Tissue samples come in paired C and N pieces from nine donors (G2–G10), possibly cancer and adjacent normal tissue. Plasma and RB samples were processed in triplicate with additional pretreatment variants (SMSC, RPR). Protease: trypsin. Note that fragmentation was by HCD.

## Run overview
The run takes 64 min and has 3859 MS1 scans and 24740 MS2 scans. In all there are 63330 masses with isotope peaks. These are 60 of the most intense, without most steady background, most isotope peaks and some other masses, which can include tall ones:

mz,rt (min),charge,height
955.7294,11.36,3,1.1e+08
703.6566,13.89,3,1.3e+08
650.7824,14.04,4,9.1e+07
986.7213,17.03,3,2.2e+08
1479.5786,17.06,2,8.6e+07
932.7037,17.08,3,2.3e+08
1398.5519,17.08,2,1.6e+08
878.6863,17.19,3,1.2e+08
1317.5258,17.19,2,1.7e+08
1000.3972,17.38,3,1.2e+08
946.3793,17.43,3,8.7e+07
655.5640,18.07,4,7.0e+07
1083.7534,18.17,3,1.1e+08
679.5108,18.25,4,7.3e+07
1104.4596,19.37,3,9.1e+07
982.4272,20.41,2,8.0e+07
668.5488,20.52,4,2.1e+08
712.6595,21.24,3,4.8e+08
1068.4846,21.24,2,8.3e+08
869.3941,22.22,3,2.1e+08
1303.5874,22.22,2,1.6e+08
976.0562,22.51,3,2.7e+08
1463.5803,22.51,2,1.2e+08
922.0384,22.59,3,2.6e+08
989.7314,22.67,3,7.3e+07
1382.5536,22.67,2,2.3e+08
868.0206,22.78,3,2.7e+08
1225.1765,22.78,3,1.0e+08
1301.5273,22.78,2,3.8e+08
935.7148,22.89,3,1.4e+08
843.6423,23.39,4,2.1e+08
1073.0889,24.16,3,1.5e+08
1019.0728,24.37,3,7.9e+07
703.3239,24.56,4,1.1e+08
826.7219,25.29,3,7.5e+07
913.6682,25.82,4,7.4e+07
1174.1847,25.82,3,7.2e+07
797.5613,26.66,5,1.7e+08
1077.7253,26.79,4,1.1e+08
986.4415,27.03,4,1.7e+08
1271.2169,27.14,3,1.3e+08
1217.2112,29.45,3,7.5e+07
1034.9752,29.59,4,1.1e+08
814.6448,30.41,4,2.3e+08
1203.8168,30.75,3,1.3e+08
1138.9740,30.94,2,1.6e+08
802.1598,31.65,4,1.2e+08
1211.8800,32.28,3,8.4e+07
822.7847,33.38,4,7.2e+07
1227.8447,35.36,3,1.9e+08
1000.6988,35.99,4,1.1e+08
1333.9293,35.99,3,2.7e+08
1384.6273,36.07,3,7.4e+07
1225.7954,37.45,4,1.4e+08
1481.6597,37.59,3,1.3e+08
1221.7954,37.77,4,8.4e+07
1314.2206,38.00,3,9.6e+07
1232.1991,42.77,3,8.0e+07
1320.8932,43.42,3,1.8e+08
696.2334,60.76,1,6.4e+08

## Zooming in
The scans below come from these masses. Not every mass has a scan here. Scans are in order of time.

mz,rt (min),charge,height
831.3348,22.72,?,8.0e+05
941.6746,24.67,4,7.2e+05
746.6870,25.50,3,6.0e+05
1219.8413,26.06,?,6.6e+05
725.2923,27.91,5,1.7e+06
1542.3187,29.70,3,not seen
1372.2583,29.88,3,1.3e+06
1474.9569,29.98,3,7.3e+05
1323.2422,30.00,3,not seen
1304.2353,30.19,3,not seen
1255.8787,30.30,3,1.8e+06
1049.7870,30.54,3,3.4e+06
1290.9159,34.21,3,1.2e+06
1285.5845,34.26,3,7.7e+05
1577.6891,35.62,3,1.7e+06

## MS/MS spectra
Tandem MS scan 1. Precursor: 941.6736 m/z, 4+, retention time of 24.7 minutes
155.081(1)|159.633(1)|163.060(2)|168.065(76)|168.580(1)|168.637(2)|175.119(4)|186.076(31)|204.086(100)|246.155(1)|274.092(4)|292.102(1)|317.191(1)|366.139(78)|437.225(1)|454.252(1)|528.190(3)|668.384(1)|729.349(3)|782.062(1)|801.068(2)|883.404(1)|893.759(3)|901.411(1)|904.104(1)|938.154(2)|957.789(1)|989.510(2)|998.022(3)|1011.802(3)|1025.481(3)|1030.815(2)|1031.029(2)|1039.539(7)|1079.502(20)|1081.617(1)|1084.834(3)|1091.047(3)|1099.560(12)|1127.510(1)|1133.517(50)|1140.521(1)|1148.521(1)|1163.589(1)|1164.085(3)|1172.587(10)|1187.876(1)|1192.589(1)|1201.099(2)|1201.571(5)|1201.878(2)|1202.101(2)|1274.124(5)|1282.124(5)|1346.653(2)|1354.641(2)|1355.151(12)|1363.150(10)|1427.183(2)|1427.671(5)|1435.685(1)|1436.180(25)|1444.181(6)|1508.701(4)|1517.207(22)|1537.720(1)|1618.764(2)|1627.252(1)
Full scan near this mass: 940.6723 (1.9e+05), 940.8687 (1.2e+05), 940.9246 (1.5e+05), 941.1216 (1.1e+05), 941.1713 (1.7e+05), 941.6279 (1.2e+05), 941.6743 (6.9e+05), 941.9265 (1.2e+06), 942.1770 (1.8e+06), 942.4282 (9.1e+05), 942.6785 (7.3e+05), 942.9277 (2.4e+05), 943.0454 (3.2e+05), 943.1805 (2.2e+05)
Leading candidate: QELSRDNATLQATLHAAR plus an N-glycan near 1769 Da; its composition is open, 90%
Fragment annotation: oxonium HexNAc-2H2O (168.065); y1+ (175.119); oxonium HexNAc-H2O (186.076); oxonium HexNAc (204.086); y2+ (246.155); y3+ (317.191); oxonium HexHexNAc (366.139); y4-NH3+ (437.225); y4+ (454.252); oxonium Hex2HexNAc (528.190); y6+ (668.384); b6+ (729.349); Y1+Fuc+++ (782.062); Y2+++ (801.068); Y0++ (998.022); y10+ (1081.617); Y1++ (1099.560); Y1+Fuc++ (1172.587); Y2++ (1201.099); Y2+Fuc++ (1274.124); Y3++ (1282.124); Y4++ (1363.150); Y5++ (1444.181)

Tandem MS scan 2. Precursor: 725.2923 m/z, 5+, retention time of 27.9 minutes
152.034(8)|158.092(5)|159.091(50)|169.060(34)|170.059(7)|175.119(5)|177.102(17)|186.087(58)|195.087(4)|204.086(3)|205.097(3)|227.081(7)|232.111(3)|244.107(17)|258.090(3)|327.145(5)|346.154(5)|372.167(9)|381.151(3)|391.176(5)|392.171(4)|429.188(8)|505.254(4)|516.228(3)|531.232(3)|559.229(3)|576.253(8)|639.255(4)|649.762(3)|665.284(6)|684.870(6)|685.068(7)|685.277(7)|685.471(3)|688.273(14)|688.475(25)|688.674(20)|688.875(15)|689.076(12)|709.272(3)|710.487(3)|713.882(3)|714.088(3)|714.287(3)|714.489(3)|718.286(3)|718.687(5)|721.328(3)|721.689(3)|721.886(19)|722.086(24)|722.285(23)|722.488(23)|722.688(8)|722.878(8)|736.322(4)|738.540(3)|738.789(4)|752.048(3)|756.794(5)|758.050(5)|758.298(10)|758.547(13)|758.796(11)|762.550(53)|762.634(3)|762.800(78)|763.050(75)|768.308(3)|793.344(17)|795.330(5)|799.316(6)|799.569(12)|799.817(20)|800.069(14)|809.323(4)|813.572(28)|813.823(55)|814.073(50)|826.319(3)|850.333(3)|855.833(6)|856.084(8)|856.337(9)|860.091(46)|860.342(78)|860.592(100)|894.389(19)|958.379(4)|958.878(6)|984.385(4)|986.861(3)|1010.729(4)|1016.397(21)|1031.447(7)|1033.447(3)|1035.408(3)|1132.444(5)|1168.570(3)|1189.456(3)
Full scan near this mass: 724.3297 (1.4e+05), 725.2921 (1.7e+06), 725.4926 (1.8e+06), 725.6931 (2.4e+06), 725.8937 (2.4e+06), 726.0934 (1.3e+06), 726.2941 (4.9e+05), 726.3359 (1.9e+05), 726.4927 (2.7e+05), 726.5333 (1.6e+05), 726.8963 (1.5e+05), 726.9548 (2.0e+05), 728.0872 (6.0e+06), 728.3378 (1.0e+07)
Leading candidate: GQWGFPSC[Carbamidomethyl]RPC[Carbamidomethyl]VC[Carbamidomethyl]N[Deamidated]GHADEC[Carbamidomethyl]NTHTGAC[Carbamidomethyl]LGC[Carbamidomethyl]R, 80%; or GQWGFPSC[Carbamidomethyl]RPC[Carbamidomethyl]VC[Carbamidomethyl]NGHADEC[Carbamidomethyl]N[Deamidated]THTGAC[Carbamidomethyl]LGC[Carbamidomethyl]R, 5%
These differ only in where the modification sits.
Fragment annotation, taking the likeliest candidate: a2+ (158.092); immonium W (159.091); b2-NH3+ (169.060); y1+ (175.119); b2+ (186.087); b3+ (372.167); internal N[Deamidated]GHA (381.151); internal WGF (391.176); y3+ (392.171); b4+ (429.188); y4+ (505.254); y9++ (516.228); b5-NH3+ (559.229); b5+ (576.253); y17+++ (639.255); y5+ (665.284); y29^5 (688.273); y29^5 13C (688.475); y29^5 13C2 (688.674); y29^5 13C3 (688.875); y30^5 (713.882); y30^5 13C (714.088); y30^5 13C2 (714.287); y30^5 13C3 (714.489); prec-H2O^5 (721.689); prec-NH3^5 (721.886); prec-NH3^5 13C (722.086); prec-NH3^5 13C2 (722.285); prec-NH3^5 13C3 (722.488); y6+ (736.322); y13++ (768.308); y7+ (793.344); y8+ (894.389); y17++ (958.379); y17++ 13C (958.878); y26+++ (1016.397); y9+ (1031.447); b18-H2O++ (1035.408)

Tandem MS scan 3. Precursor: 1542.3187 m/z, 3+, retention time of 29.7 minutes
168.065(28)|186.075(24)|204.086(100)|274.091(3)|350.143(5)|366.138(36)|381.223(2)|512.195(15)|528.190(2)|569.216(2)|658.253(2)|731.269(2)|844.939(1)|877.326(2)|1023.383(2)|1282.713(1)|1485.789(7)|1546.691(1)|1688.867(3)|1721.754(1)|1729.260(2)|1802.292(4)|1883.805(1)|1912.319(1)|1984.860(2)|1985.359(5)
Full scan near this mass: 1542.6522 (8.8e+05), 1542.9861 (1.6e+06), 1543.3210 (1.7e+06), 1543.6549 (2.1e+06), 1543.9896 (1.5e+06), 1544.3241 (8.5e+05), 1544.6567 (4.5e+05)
Leading candidate: none found

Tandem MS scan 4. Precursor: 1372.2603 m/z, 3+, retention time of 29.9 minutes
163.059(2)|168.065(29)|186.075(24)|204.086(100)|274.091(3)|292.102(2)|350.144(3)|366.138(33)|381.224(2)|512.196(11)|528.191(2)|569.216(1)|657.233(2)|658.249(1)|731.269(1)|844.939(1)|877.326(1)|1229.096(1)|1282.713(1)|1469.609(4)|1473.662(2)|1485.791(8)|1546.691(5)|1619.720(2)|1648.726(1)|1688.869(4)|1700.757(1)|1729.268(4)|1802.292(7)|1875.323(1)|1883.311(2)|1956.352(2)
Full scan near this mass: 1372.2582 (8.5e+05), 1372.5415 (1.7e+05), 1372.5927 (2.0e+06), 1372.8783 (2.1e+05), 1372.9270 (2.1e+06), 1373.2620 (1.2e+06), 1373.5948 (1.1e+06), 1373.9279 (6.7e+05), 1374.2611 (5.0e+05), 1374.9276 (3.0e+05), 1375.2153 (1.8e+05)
Leading candidate: not identified

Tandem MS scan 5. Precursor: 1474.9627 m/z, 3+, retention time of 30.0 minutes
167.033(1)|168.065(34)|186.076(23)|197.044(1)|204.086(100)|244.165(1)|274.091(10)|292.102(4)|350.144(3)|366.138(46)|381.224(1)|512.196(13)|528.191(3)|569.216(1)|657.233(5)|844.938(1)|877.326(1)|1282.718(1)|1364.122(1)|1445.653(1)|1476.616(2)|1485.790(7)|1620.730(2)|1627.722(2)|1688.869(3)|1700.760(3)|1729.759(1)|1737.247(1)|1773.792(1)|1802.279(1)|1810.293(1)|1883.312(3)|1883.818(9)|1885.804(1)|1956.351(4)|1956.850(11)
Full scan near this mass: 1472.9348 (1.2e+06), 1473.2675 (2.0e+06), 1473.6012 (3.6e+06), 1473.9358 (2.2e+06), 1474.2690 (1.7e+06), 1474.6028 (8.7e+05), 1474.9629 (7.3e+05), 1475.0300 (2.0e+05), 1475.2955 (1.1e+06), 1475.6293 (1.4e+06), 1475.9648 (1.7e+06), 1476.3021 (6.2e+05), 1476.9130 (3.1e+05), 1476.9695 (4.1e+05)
Leading candidate: AEFNITLIHPK with an N-glycan of about 3139 Da, composition not settled, taking the precursor as the M+1 isotope peak, 90%
Fragment annotation: oxonium HexNAc-2H2O (168.065); oxonium HexNAc-H2O (186.076); oxonium HexNAc (204.086); y2+ (244.165); oxonium NeuAc-H2O (274.091); oxonium NeuAc (292.102); oxonium HexHexNAc (366.138); y3+ (381.224); oxonium HexHexNAcFuc (512.196); oxonium Hex2HexNAc (528.191); oxonium HexHexNAcNeuAc (657.233); Y2++ (844.938); Y0+ (1282.718); Y1+ (1485.790); Y2+ (1688.869)

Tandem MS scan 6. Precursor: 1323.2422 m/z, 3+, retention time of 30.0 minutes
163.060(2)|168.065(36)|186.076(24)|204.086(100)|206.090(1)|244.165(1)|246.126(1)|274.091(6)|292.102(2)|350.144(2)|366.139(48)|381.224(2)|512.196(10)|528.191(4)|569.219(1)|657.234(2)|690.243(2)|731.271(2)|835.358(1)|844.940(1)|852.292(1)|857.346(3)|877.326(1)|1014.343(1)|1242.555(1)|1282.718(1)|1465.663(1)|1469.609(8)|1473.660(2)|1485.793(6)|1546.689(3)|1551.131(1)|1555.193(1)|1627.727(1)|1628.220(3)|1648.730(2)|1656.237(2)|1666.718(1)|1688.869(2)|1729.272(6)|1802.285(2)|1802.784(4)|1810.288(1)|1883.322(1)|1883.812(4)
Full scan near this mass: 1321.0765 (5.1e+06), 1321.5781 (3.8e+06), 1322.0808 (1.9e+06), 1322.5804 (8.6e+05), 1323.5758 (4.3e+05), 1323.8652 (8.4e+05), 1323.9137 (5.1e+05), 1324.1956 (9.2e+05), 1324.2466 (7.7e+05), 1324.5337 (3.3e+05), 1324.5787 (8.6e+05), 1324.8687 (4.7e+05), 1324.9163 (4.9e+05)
Leading candidate: AEFNITLIHPK plus an N-glycan near 2685 Da; its composition is open, 90%
Fragment annotation: oxonium HexNAc-2H2O (168.065); oxonium HexNAc-H2O (186.076); oxonium HexNAc (204.086); y2+ (244.165); oxonium NeuAc-H2O (274.091); oxonium NeuAc (292.102); oxonium HexHexNAc (366.139); y3+ (381.224); oxonium Hex2HexNAc (528.191); oxonium HexHexNAcNeuAc (657.234); Y2++ (844.940); Y0+ (1282.718); Y1+ (1485.793); Y2+ (1688.869)

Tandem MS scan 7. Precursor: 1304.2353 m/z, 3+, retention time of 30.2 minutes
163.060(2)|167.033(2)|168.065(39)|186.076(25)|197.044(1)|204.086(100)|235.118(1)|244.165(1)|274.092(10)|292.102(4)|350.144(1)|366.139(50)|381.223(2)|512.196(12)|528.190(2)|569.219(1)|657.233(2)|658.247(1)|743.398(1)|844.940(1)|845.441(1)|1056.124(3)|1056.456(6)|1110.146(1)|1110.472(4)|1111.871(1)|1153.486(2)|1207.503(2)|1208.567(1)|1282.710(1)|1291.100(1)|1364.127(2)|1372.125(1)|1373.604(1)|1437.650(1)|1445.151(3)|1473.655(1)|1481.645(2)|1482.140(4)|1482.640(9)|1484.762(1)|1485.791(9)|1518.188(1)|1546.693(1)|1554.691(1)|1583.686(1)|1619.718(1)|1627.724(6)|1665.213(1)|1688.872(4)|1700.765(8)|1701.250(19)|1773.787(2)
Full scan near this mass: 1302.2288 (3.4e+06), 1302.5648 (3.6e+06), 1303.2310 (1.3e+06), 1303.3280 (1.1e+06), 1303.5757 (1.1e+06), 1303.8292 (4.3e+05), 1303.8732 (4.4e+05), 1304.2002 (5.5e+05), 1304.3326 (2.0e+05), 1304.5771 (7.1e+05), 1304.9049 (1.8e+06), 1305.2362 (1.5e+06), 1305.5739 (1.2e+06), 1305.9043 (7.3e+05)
Leading candidate: AEFNITLIHPK plus an N-glycan near 2628 Da; its composition is open, 90%
Fragment annotation: oxonium HexNAc-2H2O (168.065); oxonium HexNAc-H2O (186.076); oxonium HexNAc (204.086); internal HP (235.118); y2+ (244.165); oxonium NeuAc-H2O (274.092); oxonium NeuAc (292.102); oxonium HexHexNAc (366.139); y3+ (381.223); oxonium HexHexNAcFuc (512.196); oxonium Hex2HexNAc (528.190); oxonium HexHexNAcNeuAc (657.233); Y1++ (743.398); Y2++ (844.940); Y2++ 13C (845.441); Y0+ (1282.710); Y1+ (1485.791); Y2+ (1688.872)

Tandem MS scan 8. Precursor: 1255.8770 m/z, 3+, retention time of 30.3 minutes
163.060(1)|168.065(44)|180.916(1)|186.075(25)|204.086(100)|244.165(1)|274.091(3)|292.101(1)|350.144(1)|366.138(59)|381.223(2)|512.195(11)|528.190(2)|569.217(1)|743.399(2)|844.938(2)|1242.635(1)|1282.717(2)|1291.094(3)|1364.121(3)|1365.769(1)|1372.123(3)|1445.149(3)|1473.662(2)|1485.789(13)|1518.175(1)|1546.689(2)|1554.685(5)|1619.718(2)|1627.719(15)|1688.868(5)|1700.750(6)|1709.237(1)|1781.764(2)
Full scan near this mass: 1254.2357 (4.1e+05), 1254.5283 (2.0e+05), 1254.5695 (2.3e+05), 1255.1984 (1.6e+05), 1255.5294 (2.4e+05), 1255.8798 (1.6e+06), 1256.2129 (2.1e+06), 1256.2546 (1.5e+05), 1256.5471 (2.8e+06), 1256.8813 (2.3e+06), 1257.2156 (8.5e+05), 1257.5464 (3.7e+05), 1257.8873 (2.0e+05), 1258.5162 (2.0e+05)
Leading candidate: AEFNITLIHPK, glycosylated (about 2483 Da of glycan, composition uncertain), 90%
Fragment annotation: oxonium HexNAc-2H2O (168.065); oxonium HexNAc-H2O (186.075); oxonium HexNAc (204.086); y2+ (244.165); oxonium HexHexNAc (366.138); y3+ (381.223); oxonium HexHexNAcFuc (512.195); oxonium Hex2HexNAc (528.190); Y1++ (743.399); Y2++ (844.938); Y0+ (1282.717); Y1+ (1485.789); Y2+ (1688.868)

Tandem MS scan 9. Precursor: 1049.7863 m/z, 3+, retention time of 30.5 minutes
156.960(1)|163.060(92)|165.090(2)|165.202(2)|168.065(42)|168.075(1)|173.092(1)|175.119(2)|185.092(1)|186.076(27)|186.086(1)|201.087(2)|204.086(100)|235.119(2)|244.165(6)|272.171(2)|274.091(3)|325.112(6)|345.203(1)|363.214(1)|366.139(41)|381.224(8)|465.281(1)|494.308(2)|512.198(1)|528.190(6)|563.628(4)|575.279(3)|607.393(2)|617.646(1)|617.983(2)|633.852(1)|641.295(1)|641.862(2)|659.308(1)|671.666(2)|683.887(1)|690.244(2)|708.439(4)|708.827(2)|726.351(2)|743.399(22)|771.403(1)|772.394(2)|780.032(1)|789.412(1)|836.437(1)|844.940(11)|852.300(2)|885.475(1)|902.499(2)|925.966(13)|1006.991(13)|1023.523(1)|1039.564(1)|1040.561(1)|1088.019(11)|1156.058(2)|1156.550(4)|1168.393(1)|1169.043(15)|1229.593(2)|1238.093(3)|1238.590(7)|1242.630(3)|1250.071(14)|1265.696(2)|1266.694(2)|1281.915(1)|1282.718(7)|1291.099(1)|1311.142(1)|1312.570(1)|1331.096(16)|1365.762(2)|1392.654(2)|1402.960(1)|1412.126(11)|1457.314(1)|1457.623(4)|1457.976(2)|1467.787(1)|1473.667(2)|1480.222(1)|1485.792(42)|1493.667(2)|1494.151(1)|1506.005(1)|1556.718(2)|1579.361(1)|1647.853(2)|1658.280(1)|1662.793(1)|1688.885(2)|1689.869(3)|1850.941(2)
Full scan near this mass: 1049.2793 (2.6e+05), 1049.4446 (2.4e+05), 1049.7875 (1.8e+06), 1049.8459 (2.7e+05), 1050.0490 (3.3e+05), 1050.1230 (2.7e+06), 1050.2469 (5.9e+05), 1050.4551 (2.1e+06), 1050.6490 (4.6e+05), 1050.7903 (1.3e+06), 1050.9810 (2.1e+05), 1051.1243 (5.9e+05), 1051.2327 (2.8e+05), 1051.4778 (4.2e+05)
Leading candidate: AEFNITLIHPK plus an N-glycan near 1865 Da; its composition is open, 90%
Fragment annotation: oxonium HexNAc-2H2O (168.065); a2+ (173.092); oxonium HexNAc-H2O (186.076); b2+ (201.087); oxonium HexNAc (204.086); internal HP (235.119); y2+ (244.165); y3-H2O+ (363.214); oxonium HexHexNAc (366.139); y3+ (381.224); internal TLIH (465.281); y4+ (494.308); oxonium Hex2HexNAc (528.190); Y2+++ (563.628); b5+ (575.279); y5+ (607.393); Y3+++ (617.646); Y3+++ 13C (617.983); Y0++ (641.862); b6-NH3+ (659.308); Y4+++ (671.666); y6+ (708.439); Y1++ (743.399); b7-H2O+ (771.403); b7-NH3+ (772.394); b7+ (789.412); Y2++ (844.940); b8-NH3+ (885.475); b8+ (902.499); Y3++ (925.966); Y4++ (1006.991); b9+ (1039.564); b9+ 13C (1040.561); Y5++ (1088.019); Y0+ (1282.718); Y1+ (1485.792); Y2+ (1688.885)

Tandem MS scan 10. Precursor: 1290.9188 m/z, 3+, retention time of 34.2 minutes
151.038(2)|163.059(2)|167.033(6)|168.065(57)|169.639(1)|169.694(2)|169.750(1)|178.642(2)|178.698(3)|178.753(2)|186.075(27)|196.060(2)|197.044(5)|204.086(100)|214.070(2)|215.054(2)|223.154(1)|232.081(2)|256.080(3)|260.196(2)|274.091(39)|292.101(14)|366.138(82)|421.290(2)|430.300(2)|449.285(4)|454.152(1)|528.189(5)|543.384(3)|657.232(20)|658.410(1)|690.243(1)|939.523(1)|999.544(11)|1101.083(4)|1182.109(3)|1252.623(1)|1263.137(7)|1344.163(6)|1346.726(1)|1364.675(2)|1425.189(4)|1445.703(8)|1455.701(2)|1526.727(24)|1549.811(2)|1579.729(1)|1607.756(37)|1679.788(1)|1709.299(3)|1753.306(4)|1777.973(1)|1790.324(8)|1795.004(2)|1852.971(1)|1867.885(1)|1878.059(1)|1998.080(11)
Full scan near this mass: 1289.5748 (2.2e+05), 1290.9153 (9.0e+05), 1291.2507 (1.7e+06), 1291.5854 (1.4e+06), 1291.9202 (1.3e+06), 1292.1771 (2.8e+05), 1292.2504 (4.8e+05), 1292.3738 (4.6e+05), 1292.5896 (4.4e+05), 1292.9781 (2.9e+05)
Leading candidate: VVLHPN[Glycan:HexNAc4Hex6NeuAc1]YSQVDIGLIK, 90%
Fragment annotation: oxonium HexNAc-2H2O (168.065); oxonium HexNAc-H2O (186.075); oxonium HexNAc (204.086); y2+ (260.196); oxonium NeuAc-H2O (274.091); oxonium NeuAc (292.101); oxonium HexHexNAc (366.138); a4+ (421.290); y4+ (430.300); b4+ (449.285); oxonium Hex2HexNAc (528.189); y5+ (543.384); oxonium HexHexNAcNeuAc (657.232); y6+ (658.410); Y1++ (999.544); Y2++ (1101.083); Y3++ (1182.109); b11+ (1252.623); Y4++ (1263.137); Y5++ (1344.163); y12+ (1346.726); Y0+ (1795.004); Y1+ (1998.080)

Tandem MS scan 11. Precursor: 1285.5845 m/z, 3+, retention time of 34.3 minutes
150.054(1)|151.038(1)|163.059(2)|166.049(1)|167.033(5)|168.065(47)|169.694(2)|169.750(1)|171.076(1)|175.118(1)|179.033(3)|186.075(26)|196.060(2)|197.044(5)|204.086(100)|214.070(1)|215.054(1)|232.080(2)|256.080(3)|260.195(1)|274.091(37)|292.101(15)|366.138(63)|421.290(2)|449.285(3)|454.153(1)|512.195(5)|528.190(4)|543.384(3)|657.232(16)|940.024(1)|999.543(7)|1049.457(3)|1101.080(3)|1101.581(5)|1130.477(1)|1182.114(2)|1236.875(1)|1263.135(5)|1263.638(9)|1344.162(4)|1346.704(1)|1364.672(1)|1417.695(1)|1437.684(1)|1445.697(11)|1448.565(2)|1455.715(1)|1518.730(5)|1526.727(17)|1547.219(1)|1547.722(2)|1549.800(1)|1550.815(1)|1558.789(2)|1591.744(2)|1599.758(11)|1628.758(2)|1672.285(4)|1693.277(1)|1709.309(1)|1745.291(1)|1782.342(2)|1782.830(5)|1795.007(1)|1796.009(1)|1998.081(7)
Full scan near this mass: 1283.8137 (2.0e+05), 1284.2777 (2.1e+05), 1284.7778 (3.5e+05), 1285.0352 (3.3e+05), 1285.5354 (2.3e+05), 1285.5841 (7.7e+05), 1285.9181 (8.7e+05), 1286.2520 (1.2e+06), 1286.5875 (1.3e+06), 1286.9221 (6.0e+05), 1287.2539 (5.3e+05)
Leading candidate: VVLHPN[Glycan:HexNAc4Hex5Fuc1NeuAc1]YSQVDIGLIK, 90%
Fragment annotation: oxonium HexNAc-2H2O (168.065); oxonium HexNAc-H2O (186.075); oxonium HexNAc (204.086); y2+ (260.195); oxonium NeuAc-H2O (274.091); oxonium NeuAc (292.101); oxonium HexHexNAc (366.138); a4+ (421.290); b4+ (449.285); oxonium HexHexNAcFuc (512.195); oxonium Hex2HexNAc (528.190); y5+ (543.384); oxonium HexHexNAcNeuAc (657.232); Y1++ (999.543); Y2++ (1101.080); Y2++ 13C (1101.581); Y3++ (1182.114); Y4++ (1263.135); Y4++ 13C (1263.638); Y5++ (1344.162); Y0+ (1795.007); Y0+ 13C (1796.009); Y1+ (1998.081)

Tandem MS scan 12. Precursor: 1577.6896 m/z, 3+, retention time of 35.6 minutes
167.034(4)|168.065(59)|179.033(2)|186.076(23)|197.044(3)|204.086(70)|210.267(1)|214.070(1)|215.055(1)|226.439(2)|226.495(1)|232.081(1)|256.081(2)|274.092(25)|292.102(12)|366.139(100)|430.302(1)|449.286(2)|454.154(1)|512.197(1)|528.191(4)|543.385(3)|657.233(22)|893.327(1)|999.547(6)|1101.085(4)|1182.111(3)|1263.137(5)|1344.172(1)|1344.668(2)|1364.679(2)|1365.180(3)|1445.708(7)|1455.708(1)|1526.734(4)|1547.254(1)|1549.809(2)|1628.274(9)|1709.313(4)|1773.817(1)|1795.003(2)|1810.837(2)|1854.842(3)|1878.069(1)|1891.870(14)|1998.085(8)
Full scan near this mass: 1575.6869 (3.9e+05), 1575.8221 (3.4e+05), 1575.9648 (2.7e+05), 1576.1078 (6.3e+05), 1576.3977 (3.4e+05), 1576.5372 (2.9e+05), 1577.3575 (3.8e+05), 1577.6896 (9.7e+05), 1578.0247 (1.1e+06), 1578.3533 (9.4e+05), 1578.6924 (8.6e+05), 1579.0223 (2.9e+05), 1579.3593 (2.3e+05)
Leading candidate: VVLHPNYSQVDIGLIK carrying about 2936 Da of N-glycan of unsettled composition, 90%
Fragment annotation: oxonium HexNAc-2H2O (168.065); oxonium HexNAc-H2O (186.076); oxonium HexNAc (204.086); oxonium NeuAc-H2O (274.092); oxonium NeuAc (292.102); oxonium HexHexNAc (366.139); y4+ (430.302); b4+ (449.286); oxonium HexHexNAcFuc (512.197); oxonium Hex2HexNAc (528.191); y5+ (543.385); oxonium HexHexNAcNeuAc (657.233); Y1++ (999.547); Y2++ (1101.085); Y3++ (1182.111); Y4++ (1263.137); Y5++ (1344.172); Y5++ 13C (1344.668); Y0+ (1795.003); Y1+ (1998.085)

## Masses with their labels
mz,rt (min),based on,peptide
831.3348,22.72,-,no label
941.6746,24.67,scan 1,"QELSRDNATLQATLHAAR with an N-glycan of about 1769 Da, composition not settled"
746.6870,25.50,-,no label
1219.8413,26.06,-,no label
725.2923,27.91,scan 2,GQWGFPSC[Carbamidomethyl]RPC[Carbamidomethyl]VC[Carbamidomethyl]N[Deamidated]GHADEC[Carbamidomethyl]NTHTGAC[Carbamidomethyl]LGC[Carbamidomethyl]R (site uncertain)
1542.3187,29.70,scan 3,no label
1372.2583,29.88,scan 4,no label
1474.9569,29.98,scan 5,"AEFNITLIHPK with an N-glycan of about 3139 Da, composition not settled, taking the precursor as the M+1 isotope peak"
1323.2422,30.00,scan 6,AEFNITLIHPK plus an N-glycan near 2685 Da; its composition is open
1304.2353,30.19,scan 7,AEFNITLIHPK carrying about 2628 Da of N-glycan of unsettled composition
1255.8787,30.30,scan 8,"AEFNITLIHPK, glycosylated (about 2483 Da of glycan, composition uncertain)"
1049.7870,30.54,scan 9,"AEFNITLIHPK with an N-glycan of about 1865 Da, composition not settled"
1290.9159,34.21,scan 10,VVLHPN[Glycan:HexNAc4Hex6NeuAc1]YSQVDIGLIK
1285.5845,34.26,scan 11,VVLHPN[Glycan:HexNAc4Hex5Fuc1NeuAc1]YSQVDIGLIK
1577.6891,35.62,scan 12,"VVLHPNYSQVDIGLIK with an N-glycan of about 2936 Da, composition not settled"